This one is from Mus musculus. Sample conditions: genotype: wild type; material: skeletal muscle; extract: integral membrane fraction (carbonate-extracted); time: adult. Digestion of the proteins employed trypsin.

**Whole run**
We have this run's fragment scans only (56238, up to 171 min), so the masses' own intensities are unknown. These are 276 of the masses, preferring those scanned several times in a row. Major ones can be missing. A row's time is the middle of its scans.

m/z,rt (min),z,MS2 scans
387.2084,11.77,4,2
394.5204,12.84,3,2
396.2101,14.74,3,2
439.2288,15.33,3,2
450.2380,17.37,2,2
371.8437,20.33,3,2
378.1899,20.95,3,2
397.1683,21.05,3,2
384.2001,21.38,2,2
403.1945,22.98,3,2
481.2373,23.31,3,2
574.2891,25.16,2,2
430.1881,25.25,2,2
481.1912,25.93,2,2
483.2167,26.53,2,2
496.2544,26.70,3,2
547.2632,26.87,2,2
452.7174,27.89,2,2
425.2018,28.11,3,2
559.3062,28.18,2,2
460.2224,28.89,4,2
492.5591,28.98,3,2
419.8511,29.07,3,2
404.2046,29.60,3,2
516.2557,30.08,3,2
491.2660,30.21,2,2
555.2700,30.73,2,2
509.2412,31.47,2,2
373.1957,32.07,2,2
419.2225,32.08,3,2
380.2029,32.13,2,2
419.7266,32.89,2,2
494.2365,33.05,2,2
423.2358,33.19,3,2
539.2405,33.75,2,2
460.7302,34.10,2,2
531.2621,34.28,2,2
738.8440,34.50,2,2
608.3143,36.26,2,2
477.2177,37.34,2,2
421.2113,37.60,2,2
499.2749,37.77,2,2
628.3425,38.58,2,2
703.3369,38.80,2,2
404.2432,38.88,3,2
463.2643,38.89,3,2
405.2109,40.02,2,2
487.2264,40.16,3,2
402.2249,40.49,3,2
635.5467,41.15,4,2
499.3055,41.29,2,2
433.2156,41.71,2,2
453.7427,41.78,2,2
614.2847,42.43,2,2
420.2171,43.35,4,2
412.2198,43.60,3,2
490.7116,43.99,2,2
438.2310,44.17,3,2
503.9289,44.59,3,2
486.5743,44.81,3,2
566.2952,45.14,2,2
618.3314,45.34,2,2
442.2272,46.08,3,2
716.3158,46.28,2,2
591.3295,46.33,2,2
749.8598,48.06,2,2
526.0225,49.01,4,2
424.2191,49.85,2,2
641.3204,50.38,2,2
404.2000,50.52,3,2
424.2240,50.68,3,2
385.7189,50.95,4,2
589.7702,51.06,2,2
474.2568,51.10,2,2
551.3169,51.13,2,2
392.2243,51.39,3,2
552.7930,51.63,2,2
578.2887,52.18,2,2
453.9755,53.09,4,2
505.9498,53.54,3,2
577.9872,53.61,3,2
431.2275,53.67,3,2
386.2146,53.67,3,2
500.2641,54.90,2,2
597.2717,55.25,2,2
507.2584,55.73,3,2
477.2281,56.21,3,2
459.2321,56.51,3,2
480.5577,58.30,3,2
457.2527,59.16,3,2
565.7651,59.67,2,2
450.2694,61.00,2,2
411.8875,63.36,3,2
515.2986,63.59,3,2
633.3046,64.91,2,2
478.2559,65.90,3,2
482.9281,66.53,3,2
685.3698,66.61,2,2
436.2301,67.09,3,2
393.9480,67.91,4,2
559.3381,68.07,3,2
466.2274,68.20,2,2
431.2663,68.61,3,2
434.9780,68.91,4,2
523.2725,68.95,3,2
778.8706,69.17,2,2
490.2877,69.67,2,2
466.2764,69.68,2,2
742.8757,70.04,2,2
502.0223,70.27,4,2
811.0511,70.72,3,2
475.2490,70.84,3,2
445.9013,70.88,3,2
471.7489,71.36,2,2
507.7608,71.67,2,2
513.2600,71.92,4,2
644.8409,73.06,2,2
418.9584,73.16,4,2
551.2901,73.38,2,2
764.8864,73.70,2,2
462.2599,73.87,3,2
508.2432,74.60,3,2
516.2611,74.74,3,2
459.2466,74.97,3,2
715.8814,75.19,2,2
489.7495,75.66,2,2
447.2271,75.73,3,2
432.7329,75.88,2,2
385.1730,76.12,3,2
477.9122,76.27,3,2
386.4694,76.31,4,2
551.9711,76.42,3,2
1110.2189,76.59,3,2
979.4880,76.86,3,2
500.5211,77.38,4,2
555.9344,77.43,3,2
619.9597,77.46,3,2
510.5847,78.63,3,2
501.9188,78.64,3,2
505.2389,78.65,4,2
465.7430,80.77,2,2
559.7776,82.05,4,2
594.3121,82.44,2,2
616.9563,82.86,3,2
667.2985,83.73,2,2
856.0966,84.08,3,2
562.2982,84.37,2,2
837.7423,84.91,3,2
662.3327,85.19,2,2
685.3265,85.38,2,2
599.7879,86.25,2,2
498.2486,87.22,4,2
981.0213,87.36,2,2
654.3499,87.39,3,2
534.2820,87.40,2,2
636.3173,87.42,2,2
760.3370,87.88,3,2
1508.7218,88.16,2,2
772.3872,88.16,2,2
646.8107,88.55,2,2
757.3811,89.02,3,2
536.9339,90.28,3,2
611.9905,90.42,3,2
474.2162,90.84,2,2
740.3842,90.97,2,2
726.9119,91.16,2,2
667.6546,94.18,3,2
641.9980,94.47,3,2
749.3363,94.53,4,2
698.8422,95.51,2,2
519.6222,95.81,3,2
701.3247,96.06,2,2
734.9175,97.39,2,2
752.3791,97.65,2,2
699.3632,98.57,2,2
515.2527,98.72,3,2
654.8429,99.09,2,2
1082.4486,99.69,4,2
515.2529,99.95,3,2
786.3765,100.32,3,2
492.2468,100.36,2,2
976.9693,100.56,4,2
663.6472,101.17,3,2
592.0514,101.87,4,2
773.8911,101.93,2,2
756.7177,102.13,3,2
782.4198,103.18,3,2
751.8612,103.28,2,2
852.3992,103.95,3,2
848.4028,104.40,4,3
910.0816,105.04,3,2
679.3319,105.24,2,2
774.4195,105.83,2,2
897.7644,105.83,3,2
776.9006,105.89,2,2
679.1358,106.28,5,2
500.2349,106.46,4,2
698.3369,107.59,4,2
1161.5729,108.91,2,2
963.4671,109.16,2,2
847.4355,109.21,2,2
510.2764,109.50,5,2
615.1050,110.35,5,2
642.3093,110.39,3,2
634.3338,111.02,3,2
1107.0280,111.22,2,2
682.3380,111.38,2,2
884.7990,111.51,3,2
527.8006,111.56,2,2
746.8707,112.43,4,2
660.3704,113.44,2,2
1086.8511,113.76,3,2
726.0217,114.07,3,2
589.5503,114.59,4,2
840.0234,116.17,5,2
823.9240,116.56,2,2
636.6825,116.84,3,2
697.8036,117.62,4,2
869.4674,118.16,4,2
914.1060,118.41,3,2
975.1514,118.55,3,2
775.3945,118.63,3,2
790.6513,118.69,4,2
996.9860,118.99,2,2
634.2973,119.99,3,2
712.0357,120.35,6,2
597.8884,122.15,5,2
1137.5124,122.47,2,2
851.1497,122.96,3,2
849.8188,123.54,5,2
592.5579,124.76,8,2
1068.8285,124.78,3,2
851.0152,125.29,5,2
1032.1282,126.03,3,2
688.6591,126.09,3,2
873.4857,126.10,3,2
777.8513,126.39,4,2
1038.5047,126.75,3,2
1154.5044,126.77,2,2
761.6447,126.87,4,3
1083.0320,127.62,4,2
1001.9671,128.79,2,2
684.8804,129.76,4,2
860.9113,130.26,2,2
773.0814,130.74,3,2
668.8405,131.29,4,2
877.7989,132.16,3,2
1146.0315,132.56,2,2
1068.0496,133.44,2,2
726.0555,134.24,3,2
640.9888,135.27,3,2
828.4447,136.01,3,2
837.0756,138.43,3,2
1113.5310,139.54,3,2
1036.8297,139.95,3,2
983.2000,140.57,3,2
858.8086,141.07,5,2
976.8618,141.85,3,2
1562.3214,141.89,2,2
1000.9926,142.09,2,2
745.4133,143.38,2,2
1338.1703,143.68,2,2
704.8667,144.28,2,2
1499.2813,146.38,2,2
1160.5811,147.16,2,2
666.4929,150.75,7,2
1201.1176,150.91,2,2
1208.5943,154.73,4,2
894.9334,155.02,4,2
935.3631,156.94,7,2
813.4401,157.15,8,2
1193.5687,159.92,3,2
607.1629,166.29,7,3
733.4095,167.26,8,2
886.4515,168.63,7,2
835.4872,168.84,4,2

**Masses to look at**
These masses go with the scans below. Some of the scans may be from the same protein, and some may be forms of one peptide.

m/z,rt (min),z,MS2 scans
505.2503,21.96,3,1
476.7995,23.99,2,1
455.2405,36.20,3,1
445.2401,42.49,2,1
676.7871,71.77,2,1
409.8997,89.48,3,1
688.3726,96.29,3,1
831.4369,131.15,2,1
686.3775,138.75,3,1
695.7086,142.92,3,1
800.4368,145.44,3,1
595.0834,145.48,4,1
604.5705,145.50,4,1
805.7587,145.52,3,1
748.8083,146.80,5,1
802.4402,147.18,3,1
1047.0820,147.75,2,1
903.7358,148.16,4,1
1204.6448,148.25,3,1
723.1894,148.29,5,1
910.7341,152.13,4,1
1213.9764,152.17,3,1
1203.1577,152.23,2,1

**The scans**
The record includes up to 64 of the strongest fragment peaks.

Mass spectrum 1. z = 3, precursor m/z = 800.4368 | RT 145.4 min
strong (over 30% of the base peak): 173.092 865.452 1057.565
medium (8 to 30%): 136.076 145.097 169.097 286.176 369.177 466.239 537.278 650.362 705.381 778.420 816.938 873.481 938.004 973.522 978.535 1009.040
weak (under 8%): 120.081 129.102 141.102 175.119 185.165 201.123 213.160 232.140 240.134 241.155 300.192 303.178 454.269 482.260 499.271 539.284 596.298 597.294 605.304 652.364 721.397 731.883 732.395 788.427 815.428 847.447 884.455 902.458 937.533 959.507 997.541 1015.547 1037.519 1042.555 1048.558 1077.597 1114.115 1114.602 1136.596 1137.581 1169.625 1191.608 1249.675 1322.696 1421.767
Candidate sequences: none found

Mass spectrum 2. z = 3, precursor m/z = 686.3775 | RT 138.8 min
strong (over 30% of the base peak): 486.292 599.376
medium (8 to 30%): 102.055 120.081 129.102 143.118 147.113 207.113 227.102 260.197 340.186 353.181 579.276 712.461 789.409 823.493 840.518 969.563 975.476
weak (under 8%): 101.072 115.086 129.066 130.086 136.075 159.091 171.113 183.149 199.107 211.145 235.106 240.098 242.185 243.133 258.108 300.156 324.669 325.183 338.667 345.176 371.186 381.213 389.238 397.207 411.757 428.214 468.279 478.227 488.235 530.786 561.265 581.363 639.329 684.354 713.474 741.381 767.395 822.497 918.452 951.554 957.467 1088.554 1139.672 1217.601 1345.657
Candidate sequences:
1) SFKDTPLEGLEQLLPELK (secure)
Marked peaks: 486.292: y4, 599.376: y5, 260.197: y2, 340.186: int. PLE, 975.476: b9, 227.102: int. PE, 712.461: y6, 579.276: b5, 969.563: y8, 129.102: y1-H2O, 840.518: y7, 207.113: a2, 120.081: imm. F, 823.493: y7-NH3, 102.055: imm. E, 143.118: int. GL-CO, 789.409: b7, 147.113: y1, 488.235: b9++, 240.098: int. EQ-H2O, 258.108: int. EQ, 171.113: int. GL, 183.149: int. PL-CO, 211.145: int. PL, 918.452: b8, 338.667: b6++, 951.554: y8-H2O, 957.467: b9-H2O, 300.156: int. LEG, 101.072: imm. Q, 130.086: y1-NH3, 1088.554: b10, 397.207: int. PLEG, 1139.672: y10, 199.107: int. TP, 411.757: y7-H2O++, 243.133: int. LE, 345.176: int. KDT, 561.265: b5-H2O, 389.238: y3, 478.227: b4, 639.329: int. PLEGLE, 235.106: b2, 468.279: y4-H2O, 242.185: y2-H2O, 581.363: y5-H2O, 1345.657: b12, 428.214: int. GLEQ, 1217.601: b11, 822.497: y7-H2O

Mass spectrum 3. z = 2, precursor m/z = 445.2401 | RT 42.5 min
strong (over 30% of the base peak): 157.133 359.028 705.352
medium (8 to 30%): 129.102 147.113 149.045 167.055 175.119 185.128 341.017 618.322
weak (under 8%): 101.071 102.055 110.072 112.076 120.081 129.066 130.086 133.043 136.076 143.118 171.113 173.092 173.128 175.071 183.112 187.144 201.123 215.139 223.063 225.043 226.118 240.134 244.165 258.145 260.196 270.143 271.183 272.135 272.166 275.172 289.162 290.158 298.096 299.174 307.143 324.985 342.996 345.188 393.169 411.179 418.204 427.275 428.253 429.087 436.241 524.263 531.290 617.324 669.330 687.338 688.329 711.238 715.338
Candidate sequences:
1) ALSSLENR (secure)
Marked peaks: 705.352: y6, 157.133: a2, 185.128: b2, 618.322: y5, 175.119: y1, 289.162: y2, 418.204: y3, 531.290: y4, 687.338: y6-H2O, 102.055: imm. E, 688.329: y6-NH3, 244.165: a3, 272.135: y2-NH3

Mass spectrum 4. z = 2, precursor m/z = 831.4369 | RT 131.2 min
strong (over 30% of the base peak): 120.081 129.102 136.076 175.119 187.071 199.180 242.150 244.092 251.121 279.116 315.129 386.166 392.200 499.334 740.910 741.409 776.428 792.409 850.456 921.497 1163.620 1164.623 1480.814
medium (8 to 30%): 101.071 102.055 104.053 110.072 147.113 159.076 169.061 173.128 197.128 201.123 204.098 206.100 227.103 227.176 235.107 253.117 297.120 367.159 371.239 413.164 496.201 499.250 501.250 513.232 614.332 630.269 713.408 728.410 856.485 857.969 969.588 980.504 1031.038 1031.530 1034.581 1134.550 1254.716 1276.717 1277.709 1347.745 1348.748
Candidate sequences:
1) (fo)-SAQALELAHVLYYR (favoured)
2) S(fo)AQALELAHVLYYR (outside chance)
The fragments leave the site open.
Marked peaks (first sequence): 386.166: b4, 136.076: imm. Y, 315.129: b3, 175.119: y1, 1164.623: y9 isotope, 1163.620: y9, 921.497: y7, 850.456: y6, 187.071: b2, 1034.581: y8, 1031.530: b10-NH3, 614.332: y4, 110.072: imm. H, 499.250: b5, 1276.717: y10, 297.120: b3-H2O, 1348.748: y11 isotope, 102.055: imm. E, 1347.745: y11, 101.071: imm. Q, 501.250: y3, 713.408: y5, 169.061: b2-H2O, 159.076: a2

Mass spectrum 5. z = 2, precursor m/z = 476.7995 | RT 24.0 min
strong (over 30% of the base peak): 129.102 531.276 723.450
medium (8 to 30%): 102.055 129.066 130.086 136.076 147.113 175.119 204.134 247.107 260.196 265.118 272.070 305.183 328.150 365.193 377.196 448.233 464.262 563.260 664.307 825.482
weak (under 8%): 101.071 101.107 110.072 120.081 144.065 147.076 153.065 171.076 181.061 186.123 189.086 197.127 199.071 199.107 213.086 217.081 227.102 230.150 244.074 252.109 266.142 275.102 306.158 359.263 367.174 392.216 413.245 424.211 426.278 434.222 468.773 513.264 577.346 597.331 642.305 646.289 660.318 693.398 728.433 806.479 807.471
Candidate sequences:
1) TKGGHLVLK (secure)
Marked peaks: 129.102: y1-H2O, 723.450: y7, 147.113: y1, 130.086: y1-NH3, 260.196: y2, 230.150: b2, 110.072: imm. H, 426.278: y8++, 693.398: b7, 359.263: y3, 806.479: b8, 101.107: imm. K
Further peaks fit a co-eluting peptide: EC(cam)TDAAMR (2+), giving 175.119: y1, 306.158: y2, 377.196: y3, 448.233: y4, 563.260: y5, 664.307: y6

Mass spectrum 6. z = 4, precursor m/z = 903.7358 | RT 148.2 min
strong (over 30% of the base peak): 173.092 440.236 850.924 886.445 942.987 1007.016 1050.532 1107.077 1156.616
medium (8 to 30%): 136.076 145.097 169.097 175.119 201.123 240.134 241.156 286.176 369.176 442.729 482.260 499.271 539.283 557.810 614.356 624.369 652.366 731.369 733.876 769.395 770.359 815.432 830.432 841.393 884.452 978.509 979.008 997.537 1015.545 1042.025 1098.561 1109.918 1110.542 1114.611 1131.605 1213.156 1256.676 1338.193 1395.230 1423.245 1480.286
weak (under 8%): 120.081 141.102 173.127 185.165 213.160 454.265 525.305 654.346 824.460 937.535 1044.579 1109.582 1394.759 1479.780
Candidate sequences:
1) TALPAAELGLYSLVLSGALAYAGRGLLEASQDGAHR (secure)
Marked peaks: 1050.532: y21++, 1107.077: y22++, 173.092: b2, 1007.016: y20++, 886.445: y17++, 1156.616: y23++, 440.236: y4, 850.924: y16++, 942.987: y18++, 369.176: int. PAAE, 1256.676: y25++, 145.097: a2, 979.008: y19++ isotope, 286.176: b3, 1338.193: y26++, 136.076: imm. Y, 175.119: y1, 482.260: int. PAAEL, 1109.918: y33+++ isotope, 240.134: int. PAA, 978.509: y19++, 1423.245: y28++, 1213.156: y24++, 169.097: int. PA, 1480.286: y29++ isotope, 769.395: y15++, 770.359: y7, 201.123: int. SL, 841.393: y8, 1042.025: y21-NH3++, 539.283: int. PAAELG, 733.876: y14++, 1098.561: y22-NH3++, 654.346: b7, 141.102: int. PA-CO, 454.265: b5, 173.127: int. SL-CO, 1109.582: y33+++, 525.305: b6, 213.160: int. LV, 1479.780: y29++, 824.460: b9, 185.165: int. LV-CO, 937.535: b10

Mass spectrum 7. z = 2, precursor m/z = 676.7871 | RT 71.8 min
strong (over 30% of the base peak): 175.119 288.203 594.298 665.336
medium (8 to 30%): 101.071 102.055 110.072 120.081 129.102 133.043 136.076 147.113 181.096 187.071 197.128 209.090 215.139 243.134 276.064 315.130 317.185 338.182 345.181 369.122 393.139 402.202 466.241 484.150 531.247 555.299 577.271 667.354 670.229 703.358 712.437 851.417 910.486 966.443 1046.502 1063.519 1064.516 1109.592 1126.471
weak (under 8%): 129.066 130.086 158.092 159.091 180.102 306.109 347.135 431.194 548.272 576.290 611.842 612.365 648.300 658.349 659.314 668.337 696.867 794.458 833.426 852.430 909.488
Candidate sequences:
1) EPC(cam)DWAQQYR (secure)
Marked peaks: 665.336: y5, 175.119: y1, 594.298: y4, 851.417: y6, 484.150: b4-H2O, 466.241: y3, 966.443: y7, 369.122: b3-H2O, 136.076: imm. Y, 133.043: imm. C(cam), 338.182: y2, 1126.471: y8, 209.090: b2-H2O, 670.229: b5-H2O, 101.071: imm. Q, 102.055: a1, 577.271: y4-NH3, 159.091: imm. W, 576.290: y4-H2O, 158.092: y1-NH3

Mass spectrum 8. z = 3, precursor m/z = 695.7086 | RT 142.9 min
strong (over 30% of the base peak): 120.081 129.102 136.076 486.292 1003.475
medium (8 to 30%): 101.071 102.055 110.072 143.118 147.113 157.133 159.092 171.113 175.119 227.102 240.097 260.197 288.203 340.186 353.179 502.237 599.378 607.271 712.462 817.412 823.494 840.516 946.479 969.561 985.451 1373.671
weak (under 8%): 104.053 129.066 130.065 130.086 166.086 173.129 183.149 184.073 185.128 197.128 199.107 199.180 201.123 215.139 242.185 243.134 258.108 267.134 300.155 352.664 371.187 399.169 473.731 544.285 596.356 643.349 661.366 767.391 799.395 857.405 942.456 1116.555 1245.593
Against scan 2, the neutral mass is about 27.99 Da heavier. Shared peaks include scan 2's y1, y2, y4, y5, y6, y7 and y8. Shifted by that mass, divided by the ion's charge: that scan's b5 to 607.271, b6++ to 352.664, b7 to 817.412, b9 to 1003.475, b9++ to 502.237.
Candidate sequences:
1) (fo)-SFKDTPLEGLEQLLPELK (favoured)
2) S(fo)FKDTPLEGLEQLLPELK (outside chance)
3) SFKDT(fo)PLEGLEQLLPELK (outside chance)
The fragments leave the site open.
Marked peaks (first sequence): 486.292: y4, 120.081: imm. F, 1003.475: b9, 129.102: y1-H2O, 599.378: y5, 607.271: b5, 260.197: y2, 340.186: int. PLE, 102.055: imm. E, 712.462: y6, 227.102: int. PE, 969.561: y8, 817.412: b7, 840.516: y7, 147.113: y1, 143.118: int. GL-CO, 240.097: int. EQ-H2O, 502.237: b9++, 171.113: int. GL, 985.451: b9-H2O, 101.071: imm. Q, 823.494: y7-NH3, 1373.671: b12, 130.086: y1-NH3, 258.108: int. EQ, 215.139: int. LE-CO, 799.395: b7-H2O, 243.134: int. LE, 352.664: b6++, 199.107: int. TP, 300.155: int. LEG, 473.731: b8++, 1116.555: b10, 1245.593: b11, 242.185: y2-H2O

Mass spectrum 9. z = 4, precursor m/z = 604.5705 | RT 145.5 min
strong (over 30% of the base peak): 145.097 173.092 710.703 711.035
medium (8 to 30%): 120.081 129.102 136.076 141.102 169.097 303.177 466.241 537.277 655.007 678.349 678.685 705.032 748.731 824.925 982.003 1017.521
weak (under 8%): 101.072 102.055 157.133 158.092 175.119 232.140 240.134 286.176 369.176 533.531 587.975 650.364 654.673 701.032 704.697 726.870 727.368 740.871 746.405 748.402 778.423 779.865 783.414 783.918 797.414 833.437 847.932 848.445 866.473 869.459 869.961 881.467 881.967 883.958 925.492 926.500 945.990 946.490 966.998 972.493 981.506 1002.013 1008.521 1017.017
Candidate sequences: unknown

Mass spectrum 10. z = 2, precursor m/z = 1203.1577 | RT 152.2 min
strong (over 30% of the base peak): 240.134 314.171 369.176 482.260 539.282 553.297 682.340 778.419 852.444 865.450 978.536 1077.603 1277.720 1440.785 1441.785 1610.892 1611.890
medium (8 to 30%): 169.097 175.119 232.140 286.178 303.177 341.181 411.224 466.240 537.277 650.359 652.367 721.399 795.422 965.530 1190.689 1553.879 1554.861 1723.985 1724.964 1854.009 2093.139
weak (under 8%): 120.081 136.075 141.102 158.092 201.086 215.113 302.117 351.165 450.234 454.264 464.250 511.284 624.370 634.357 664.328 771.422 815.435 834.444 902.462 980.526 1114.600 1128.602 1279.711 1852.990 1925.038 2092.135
Candidate sequences:
1) (fo)-TALPAAELGLYSLVLSGALAYAGR (probable)
Marked peaks: 369.176: int. PAAE, 865.450: y9, 852.444: b9, 778.419: y8, 482.260: b5, 1441.785: y14 isotope, 978.536: y10, 1611.890: y16 isotope, 240.134: int. PAA, 1277.720: y13, 682.340: b7, 553.297: b6, 1077.603: y11, 1440.785: y14, 539.282: int. PAAELG, 314.171: b3, 1610.892: y16, 466.240: y4, 795.422: b8, 537.277: y5, 303.177: y3, 965.530: b10, 1190.689: y12, 232.140: y2, 650.359: y6, 411.224: b4, 169.097: int. PA, 1723.985: y17, 721.399: y7, 175.119: y1, 1553.879: y15, 286.178: a3, 1128.602: b11, 454.264: a5, 201.086: b2, 141.102: int. PA-CO, 664.328: b7-H2O, 2092.135: y21, 136.075: imm. Y, 464.250: b5-H2O, 158.092: y1-NH3, 215.113: y2-NH3

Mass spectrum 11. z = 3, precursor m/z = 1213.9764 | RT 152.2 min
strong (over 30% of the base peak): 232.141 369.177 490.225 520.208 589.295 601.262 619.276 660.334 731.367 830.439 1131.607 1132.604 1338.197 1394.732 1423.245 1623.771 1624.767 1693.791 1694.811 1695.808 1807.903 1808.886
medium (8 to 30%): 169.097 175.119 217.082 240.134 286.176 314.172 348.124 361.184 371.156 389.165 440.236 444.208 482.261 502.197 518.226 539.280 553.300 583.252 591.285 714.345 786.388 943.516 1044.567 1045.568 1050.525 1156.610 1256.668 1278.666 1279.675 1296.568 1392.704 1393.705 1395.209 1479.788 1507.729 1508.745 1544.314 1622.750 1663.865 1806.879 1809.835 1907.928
Candidate sequences:
1) (fo)-TALPAAELGLYSLVLSGALAYAGRGLLEASQDGAHR (outside chance)
2) T(fo)ALPAAELGLYSLVLSGALAYAGRGLLEASQDGAHR (outside chance)
The fragments leave the site open.
Marked peaks (first sequence): 1423.245: y28++, 1394.732: y27++, 1338.197: y26++, 1256.668: y25++, 1663.865: y33++, 1393.705: y13-NH3 isotope, 314.172: b3, 440.236: y4, 482.261: b5, 1479.788: y29++, 1544.314: y30++, 1392.704: y13-NH3, 1156.610: y23++, 553.300: b6, 1050.525: y21++, 175.119: y1, 286.176: a3

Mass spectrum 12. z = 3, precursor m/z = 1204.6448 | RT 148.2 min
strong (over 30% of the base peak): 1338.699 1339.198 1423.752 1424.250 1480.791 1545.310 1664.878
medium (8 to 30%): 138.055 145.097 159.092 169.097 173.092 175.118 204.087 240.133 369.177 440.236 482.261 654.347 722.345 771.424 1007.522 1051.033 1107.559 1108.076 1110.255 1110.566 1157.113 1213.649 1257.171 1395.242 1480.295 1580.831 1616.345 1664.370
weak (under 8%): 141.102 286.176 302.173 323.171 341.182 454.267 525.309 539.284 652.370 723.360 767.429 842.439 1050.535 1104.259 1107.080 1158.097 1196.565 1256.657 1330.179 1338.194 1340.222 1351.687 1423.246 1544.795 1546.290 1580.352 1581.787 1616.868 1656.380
Same neutral mass as scan 6, in a different charge state and at about the same time. Recurring here: that scan's b7, y1, y4, y21++, y22++, y25++, y26++ and y28++.
Candidate sequences:
1) TALPAAELGLYSLVLSGALAYAGRGLLEASQDGAHR (probable)
Marked peaks: 440.236: y4, 173.092: b2, 1051.033: y21++ isotope, 175.118: y1, 145.097: a2, 654.347: b7, 1423.246: y28++, 1107.080: y22++, 1256.657: y25++, 1338.194: y26++, 1050.535: y21++, 286.176: b3, 767.429: b8, 454.267: b5, 525.309: b6

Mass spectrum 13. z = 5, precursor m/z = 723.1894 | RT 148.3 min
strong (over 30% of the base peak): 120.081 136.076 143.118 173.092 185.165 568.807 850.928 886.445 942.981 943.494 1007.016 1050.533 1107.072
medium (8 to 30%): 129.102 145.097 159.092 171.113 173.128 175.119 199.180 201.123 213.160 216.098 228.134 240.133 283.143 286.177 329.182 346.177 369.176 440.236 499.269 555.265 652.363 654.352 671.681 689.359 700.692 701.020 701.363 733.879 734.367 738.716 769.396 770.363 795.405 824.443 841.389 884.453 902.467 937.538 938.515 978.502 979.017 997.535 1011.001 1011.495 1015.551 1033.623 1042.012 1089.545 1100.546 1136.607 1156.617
Same neutral mass as scan 12, at another charge and at about the same time. The peaks in common include scan 12's b2, b3, b7, y1, y4, y21++ and y22++.
Candidate sequences:
1) TALPAAELGLYSLVLSGALAYAGRGLLEASQDGAHR (secure)
Marked peaks: 886.445: y17++, 136.076: imm. Y, 1050.533: y21++, 850.928: y16++, 1107.072: y22++, 173.092: b2, 1007.016: y20++, 942.981: y18++, 185.165: int. LV-CO, 143.118: int. LG-CO, 440.236: y4, 175.119: y1, 201.123: int. SL, 769.396: y15++, 145.097: a2, 286.177: b3, 1156.617: y23++, 841.389: y8, 213.160: int. LV, 701.020: y21+++ isotope, 173.128: int. SL-CO, 770.363: y7, 733.879: y14++, 171.113: int. LG, 369.176: int. PAAE, 824.443: b9, 671.681: y20+++, 654.352: b7, 216.098: int. SQ, 937.538: b10, 978.502: y19++, 329.182: int. LSGA, 240.133: int. PAA, 1042.012: y21-NH3++, 700.692: y21+++, 555.265: y5

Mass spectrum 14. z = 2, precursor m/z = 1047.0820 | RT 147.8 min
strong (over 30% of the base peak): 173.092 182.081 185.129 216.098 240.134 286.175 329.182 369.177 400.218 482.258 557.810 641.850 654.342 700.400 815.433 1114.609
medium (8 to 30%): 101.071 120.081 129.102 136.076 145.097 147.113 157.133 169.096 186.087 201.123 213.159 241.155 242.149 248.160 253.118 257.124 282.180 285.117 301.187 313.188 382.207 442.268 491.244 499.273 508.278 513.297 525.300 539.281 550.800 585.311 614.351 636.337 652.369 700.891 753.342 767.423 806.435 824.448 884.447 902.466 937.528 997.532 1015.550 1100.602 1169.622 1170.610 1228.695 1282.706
Relative to scan 13, this peptide measures about 1518.76 Da lighter. Recurring here: scan 13's b2, b3, b7, b9 and b10.
Candidate sequences:
1) TALPAAELGLYSLVLSGALAY (secure)
Marked peaks: 173.092: b2, 286.175: b3, 369.177: int. PAAE, 329.182: int. LSGA, 240.134: int. PAA, 216.098: int. SGA, 654.342: b7, 182.081: y1, 482.258: int. PAAEL, 136.076: imm. Y, 253.118: y2, 525.300: b6, 242.149: int. GAL, 824.448: b9, 937.528: b10, 1100.602: b11, 767.423: b8, 145.097: a2, 1169.622: b12-H2O, 636.337: b7-H2O, 313.188: int. GALA, 806.435: b9-H2O, 539.281: int. PAAELG, 1282.706: b13-H2O, 282.180: int. ALP

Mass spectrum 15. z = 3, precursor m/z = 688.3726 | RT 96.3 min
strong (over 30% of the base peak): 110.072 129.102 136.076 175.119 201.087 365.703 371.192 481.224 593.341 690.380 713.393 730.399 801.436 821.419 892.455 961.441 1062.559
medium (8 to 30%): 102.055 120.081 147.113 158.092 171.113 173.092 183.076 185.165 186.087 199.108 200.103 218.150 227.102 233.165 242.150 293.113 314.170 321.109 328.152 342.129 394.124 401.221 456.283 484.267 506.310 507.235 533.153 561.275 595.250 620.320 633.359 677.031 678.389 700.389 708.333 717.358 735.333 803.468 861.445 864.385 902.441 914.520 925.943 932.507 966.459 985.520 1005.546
Candidate sequences:
1) AQEEHIKEALLAHSFLAR (secure)
Marked peaks: 593.341: y5, 801.436: y7, 730.399: y6, 175.119: y1, 110.072: imm. H, 365.703: y6++, 120.081: imm. F, 200.103: b2, 158.092: y1-NH3, 914.520: y8, 932.507: y16++, 401.221: y7++, 183.076: b2-NH3, 595.250: b5, 678.389: y12++, 506.310: y4, 708.333: b6, 102.055: imm. E, 803.468: y14++
Further peaks fit a co-eluting peptide: AEIGIAMGSGTAVAK (2+), giving 147.113: y1, 201.087: b2, 218.150: y2, 314.170: b3, 371.192: b4, 633.359: y7, 690.380: y8, 821.419: y9, 892.455: y10, 1005.546: y11, 1062.559: y12

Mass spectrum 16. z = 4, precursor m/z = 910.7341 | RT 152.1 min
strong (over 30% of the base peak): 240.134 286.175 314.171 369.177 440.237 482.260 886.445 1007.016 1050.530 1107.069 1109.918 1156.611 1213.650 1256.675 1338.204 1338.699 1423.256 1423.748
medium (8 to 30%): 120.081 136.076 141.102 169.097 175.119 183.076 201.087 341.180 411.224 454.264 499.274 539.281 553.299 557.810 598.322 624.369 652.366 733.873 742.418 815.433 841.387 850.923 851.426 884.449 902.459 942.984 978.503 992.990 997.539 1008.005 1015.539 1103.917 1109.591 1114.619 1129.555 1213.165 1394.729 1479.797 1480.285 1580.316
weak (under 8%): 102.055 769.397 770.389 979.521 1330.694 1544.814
Compared with scan 6, the neutral mass is about 27.99 Da heavier. The peaks in common include that scan's y22++, y23++, y24++, y25++, y26++, y28++, y29++ and y33+++. Shifted by that mass: scan 6's b2 to 201.087, b3 to 314.171, b5 to 482.260, b6 to 553.299.
Candidate sequences:
1) (fo)-TALPAAELGLYSLVLSGALAYAGRGLLEASQDGAHR (favoured)
2) T(fo)ALPAAELGLYSLVLSGALAYAGRGLLEASQDGAHR (outside chance)
The fragments leave the site open.
Marked peaks (first sequence): 1050.530: y21++, 1338.699: y26++ isotope, 1423.748: y28++ isotope, 1107.069: y22++, 1007.016: y20++, 369.177: int. PAAE, 440.237: y4, 1256.675: y25++, 1156.611: y23++, 314.171: b3, 1109.918: y33+++ isotope, 1338.204: y26++, 482.260: b5, 240.134: int. PAA, 286.175: a3, 886.445: y17++, 1213.650: b25-H2O++, 1423.256: y28++, 942.984: y18++, 169.097: int. PA, 136.076: imm. Y, 851.426: y16++ isotope, 175.119: y1, 1213.165: y24++, 850.923: y16++, 539.281: int. PAAELG, 201.087: b2, 1109.591: y33+++, 183.076: b2-H2O, 978.503: y19++, 1394.729: y27++, 454.264: a5, 553.299: b6, 1479.797: y29++, 141.102: int. PA-CO, 411.224: b4, 733.873: y14++, 841.387: y8, 769.397: y15++, 102.055: a1

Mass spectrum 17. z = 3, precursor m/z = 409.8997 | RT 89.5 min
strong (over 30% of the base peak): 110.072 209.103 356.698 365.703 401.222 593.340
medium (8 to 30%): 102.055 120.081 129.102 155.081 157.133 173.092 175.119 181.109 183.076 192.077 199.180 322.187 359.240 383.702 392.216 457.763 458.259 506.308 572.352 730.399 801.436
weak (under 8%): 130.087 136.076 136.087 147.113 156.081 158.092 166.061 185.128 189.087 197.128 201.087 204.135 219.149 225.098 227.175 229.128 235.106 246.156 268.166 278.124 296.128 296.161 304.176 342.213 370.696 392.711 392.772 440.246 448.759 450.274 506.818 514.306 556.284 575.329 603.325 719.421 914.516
Against scan 15, the neutral mass is about 835.42 Da lighter. Shared peaks include scan 15's y1, y4, y5, y6, y6++, y7, y7++ and y8.
Candidate sequences:
1) EALLAHSFLAR (secure)
Marked peaks: 593.340: y5, 365.703: y6++, 110.072: imm. H, 209.103: int. AH, 401.222: y7++, 356.698: y6-H2O++, 457.763: y8++, 506.308: y4, 392.216: y7-H2O++, 175.119: y1, 730.399: y6, 120.081: imm. F, 801.436: y7, 173.092: a2, 199.180: int. LL-CO, 183.076: b2-H2O, 181.109: int. AH-CO, 157.133: int. AL-CO, 359.240: y3, 322.187: int. LAH, 102.055: a1, 514.306: y9++, 227.175: int. LL, 246.156: y2, 225.098: int. HS, 185.128: int. AL, 448.759: y8-H2O++, 392.711: y7-NH3++, 201.087: b2, 575.329: y5-H2O, 158.092: y1-NH3, 229.128: y2-NH3, 342.213: y3-NH3, 296.161: b3-H2O, 235.106: int. SF, 914.516: y8

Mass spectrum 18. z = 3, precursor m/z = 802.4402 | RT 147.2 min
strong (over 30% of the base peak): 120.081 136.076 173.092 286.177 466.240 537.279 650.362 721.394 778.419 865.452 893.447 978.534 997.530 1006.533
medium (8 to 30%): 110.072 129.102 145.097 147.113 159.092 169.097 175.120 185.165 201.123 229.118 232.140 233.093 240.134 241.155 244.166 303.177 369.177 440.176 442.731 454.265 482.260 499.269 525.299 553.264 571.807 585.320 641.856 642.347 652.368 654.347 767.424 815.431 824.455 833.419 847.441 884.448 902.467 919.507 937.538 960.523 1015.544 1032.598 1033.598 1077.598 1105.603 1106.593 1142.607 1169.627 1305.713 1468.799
Candidate sequences:
1) TALPAAELGLYSLVLS(fo)GALAYAGR (uncertain)
2) TALPAAELGLYS(fo)LVLSGALAYAGR (outside chance)
The fragments leave the site open.
Marked peaks (first sequence): 778.419: y8, 173.092: b2, 537.279: y5, 893.447: y9, 466.240: y4, 136.076: imm. Y, 1006.533: y10, 650.362: y6, 721.394: y7, 286.177: b3, 145.097: a2, 1105.603: y11, 937.538: b10, 303.177: y3, 232.140: y2, 824.455: b9, 175.120: y1, 240.134: int. PAA, 482.260: int. PAAEL, 369.177: int. PAAE, 201.123: int. SL, 1305.713: y13, 1169.627: b12-H2O, 229.118: int. LS(fo), 454.265: b5, 654.347: b7, 767.424: b8, 525.299: b6, 1468.799: y14, 169.097: int. PA

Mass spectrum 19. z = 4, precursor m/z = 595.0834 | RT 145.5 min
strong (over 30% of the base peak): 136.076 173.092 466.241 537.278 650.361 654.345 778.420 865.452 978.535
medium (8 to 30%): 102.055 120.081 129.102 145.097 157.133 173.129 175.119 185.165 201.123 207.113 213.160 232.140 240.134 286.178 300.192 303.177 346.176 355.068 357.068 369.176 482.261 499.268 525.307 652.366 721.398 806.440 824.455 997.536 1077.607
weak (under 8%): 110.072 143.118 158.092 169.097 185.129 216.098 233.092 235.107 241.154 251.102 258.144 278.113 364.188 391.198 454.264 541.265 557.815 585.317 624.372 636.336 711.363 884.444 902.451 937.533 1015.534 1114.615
Against scan 10, the neutral mass is about 28.00 Da lighter. Shared peaks include that scan's y4, y5, y6, y7, y8, y9, y10 and y11. Shifted by that mass: scan 10's b2 to 173.092, b3 to 286.178, b5 to 454.264, b6 to 525.307, b7 to 654.345.
Candidate sequences:
1) TALPAAELGLYSLVLSGALAYAGR (secure)
Marked peaks: 537.278: y5, 466.241: y4, 136.076: imm. Y, 865.452: y9, 173.092: b2, 978.535: y10, 650.361: y6, 778.420: y8, 654.345: b7, 303.177: y3, 145.097: a2, 369.176: int. PAAE, 824.455: b9, 185.165: int. LV-CO, 1077.607: y11, 286.178: b3, 201.123: int. SL, 240.134: int. PAA, 721.398: y7, 175.119: y1, 482.261: int. PAAEL, 213.160: int. LV, 525.307: b6, 173.129: int. SL-CO, 300.192: int. SLV, 346.176: int. LYS-H2O, 232.140: y2, 102.055: imm. E, 157.133: int. AL-CO, 207.113: int. AY-CO, 806.440: b9-H2O, 636.336: b7-H2O, 185.129: int. AL, 233.092: int. YS-H2O, 937.533: b10, 169.097: int. PA, 235.107: int. AY, 454.264: b5, 216.098: int. SGA, 251.102: int. YS, 364.188: int. LYS, 258.144: int. LSG, 158.092: y1-NH3

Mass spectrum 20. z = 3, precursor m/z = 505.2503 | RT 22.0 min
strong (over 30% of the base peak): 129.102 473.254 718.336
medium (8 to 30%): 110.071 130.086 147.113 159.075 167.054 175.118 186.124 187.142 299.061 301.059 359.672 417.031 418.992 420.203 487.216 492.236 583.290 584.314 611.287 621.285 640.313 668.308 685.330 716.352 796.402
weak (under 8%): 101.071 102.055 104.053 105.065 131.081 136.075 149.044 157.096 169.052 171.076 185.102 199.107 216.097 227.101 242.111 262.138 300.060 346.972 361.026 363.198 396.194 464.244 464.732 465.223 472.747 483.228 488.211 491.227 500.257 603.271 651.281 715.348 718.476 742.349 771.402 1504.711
Candidate sequences:
1) (fo)-RPGGSQGKPEETSR (probable)
Marked peaks: 718.336: y6, 359.672: y6++, 668.308: b7, 796.402: b8, 621.285: y5, 611.287: b6, 175.118: y1, 640.313: a7, 492.236: y4, 583.290: a6, 651.281: b7-NH3, 483.228: b5, 185.102: b1, 465.223: b5-H2O, 101.071: imm. Q, 363.198: y3, 396.194: b4, 102.055: imm. E, 603.271: y5-H2O

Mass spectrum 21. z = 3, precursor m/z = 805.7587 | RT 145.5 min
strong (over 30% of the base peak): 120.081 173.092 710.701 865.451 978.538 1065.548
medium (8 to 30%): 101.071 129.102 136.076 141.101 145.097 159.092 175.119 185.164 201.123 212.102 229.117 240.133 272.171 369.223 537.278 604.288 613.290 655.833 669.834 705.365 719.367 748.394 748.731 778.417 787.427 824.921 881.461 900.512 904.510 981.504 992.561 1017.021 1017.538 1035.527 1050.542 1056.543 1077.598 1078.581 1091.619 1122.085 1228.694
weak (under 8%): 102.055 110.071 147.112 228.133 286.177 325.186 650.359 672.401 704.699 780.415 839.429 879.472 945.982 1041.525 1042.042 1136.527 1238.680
Candidate sequences: unidentified

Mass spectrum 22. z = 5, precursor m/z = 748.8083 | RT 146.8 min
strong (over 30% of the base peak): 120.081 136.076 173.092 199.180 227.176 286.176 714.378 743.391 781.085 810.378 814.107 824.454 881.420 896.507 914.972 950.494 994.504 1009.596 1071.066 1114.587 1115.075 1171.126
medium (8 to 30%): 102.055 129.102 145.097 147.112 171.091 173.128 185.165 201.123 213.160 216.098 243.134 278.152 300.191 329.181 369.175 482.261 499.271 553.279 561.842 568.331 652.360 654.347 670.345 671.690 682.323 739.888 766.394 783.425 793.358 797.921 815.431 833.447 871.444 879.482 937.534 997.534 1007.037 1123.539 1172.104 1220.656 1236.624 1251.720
Against scan 6, this peptide measures about 128.09 Da heavier. Recurring here: scan 6's b2, b3, b7, b9 and b10. Shifted by that mass, divided by the ion's charge: that scan's y4 to 568.331 (y5 here), y14++ to 797.921 (y15++ here), y15++ to 833.447 (y16++ here), y16++ to 914.972 (y17++ here), y17++ to 950.494 (y18++ here).
Candidate sequences:
1) TALPAAELGLYSLVLSGALAYAGRGLLEASQDGAHRK (probable)
Marked peaks: 743.391: y22+++, 781.085: y23+++, 1114.587: y22++, 173.092: b2, 136.076: imm. Y, 881.420: y8-NH3, 714.378: y21+++, 950.494: y18++, 814.107: y24+++, 1171.126: y23++, 914.972: y17++, 1071.066: y21++, 824.454: b9, 286.176: b3, 185.165: int. LV-CO, 147.112: y1, 1007.037: y19++, 568.331: y5, 201.123: int. SL, 145.097: a2, 833.447: y16++, 243.134: int. EL, 671.690: y19+++, 213.160: int. LV, 129.102: y1-H2O, 654.347: b7, 173.128: int. SL-CO, 937.534: b10, 369.175: int. PAAE, 216.098: int. SQ, 482.261: int. PAAEL, 300.191: int. SLV, 329.181: int. LSGA, 1220.656: y24++, 102.055: imm. E, 797.921: y15++
Further peaks fit a co-eluting peptide: LILNEAELLLELAQEFQMK (3+), giving 227.176: b2, 278.152: y2, 553.279: y4, 682.323: y5, 783.425: b7, 810.378: y6, 896.507: b8, 994.504: y8, 1009.596: b9, 1123.539: y9, 1236.624: y10, 1251.720: b11

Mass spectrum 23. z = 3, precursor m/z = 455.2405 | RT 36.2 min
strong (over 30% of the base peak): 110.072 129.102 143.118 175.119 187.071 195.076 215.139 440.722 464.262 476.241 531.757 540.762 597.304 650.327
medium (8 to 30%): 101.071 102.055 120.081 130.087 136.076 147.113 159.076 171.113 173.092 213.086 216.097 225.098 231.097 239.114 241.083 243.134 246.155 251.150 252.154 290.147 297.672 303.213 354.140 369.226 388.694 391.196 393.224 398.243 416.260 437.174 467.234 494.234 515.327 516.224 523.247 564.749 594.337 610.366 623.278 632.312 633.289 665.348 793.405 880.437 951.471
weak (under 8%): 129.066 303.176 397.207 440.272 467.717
Candidate sequences:
1) GLLEASQD(-h2o)GAHRK (probable)
Marked peaks: 143.118: a2, 476.241: y9++, 129.102: y1-H2O, 540.762: y10++, 531.757: y10-H2O++, 597.304: y11++, 110.072: imm. H, 440.722: y8++, 215.139: int. LE-CO, 243.134: int. LE, 171.113: b2, 102.055: imm. E, 880.437: y8, 951.471: y9, 665.348: y6, 147.113: y1, 793.405: y7, 130.087: y1-NH3, 159.076: int. AS, 101.071: imm. Q, 467.234: y9-H2O++, 303.213: y2, 388.694: y7-NH3++, 216.097: int. SQ, 354.140: int. QD(-h2o)GA, 440.272: y3, 397.207: y7++, 129.066: int. GA

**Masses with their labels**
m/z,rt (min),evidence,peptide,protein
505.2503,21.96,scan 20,(fo)-RPGGSQGKPEETSR,Tmem143
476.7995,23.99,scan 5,TKGGHLVLK,Tmem143
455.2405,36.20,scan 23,GLLEASQD(-h2o)GAHRK,Hhatl
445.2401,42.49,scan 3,ALSSLENR,Tmem143
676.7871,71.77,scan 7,EPC(cam)DWAQQYR,Tmem143
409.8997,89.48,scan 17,EALLAHSFLAR,Tmem143
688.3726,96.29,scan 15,AQEEHIKEALLAHSFLAR,Tmem143
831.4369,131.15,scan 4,(fo)-SAQALELAHVLYYR (site uncertain),Tmem143
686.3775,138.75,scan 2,SFKDTPLEGLEQLLPELK,Tmem143
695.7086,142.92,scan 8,(fo)-SFKDTPLEGLEQLLPELK (site uncertain),Tmem143
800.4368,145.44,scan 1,unassigned,-
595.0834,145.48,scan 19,TALPAAELGLYSLVLSGALAYAGR,Hhatl
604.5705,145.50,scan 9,unassigned,-
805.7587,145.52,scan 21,unassigned,-
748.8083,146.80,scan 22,TALPAAELGLYSLVLSGALAYAGRGLLEASQDGAHRK,Hhatl
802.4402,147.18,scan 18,TALPAAELGLYSLVLS(fo)GALAYAGR (only a guess),"Hhatl, if the peptide is right"
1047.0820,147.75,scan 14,TALPAAELGLYSLVLSGALAY,Hhatl
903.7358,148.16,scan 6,TALPAAELGLYSLVLSGALAYAGRGLLEASQDGAHR,Hhatl
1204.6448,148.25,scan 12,TALPAAELGLYSLVLSGALAYAGRGLLEASQDGAHR,Hhatl
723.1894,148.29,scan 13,TALPAAELGLYSLVLSGALAYAGRGLLEASQDGAHR,Hhatl
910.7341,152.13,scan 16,(fo)-TALPAAELGLYSLVLSGALAYAGRGLLEASQDGAHR (site uncertain),Hhatl
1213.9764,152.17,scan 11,(fo)-TALPAAELGLYSLVLSGALAYAGRGLLEASQDGAHR (only a guess),"Hhatl, if the peptide is right"
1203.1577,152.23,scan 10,(fo)-TALPAAELGLYSLVLSGALAYAGR,Hhatl

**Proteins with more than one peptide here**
- Scans 2, 3, 4, 5, 7, 8, 15, 17 and 20: 8 peptides of Transmembrane protein 143 (Tmem143, Q8VD26). These scans cover residues 40-47, 59-68, 241-267, 329-342 and 358-389 of its 458 residues.
- Scans 6, 10, 12, 13, 14, 16, 19, 22 and 23: 5 peptides of Protein-cysteine N-palmitoyltransferase HHAT-like protein (Hhatl, Q9D1G3). These scans cover residues 5-41 of its 503 residues. Scans 11 and 18 may belong here too.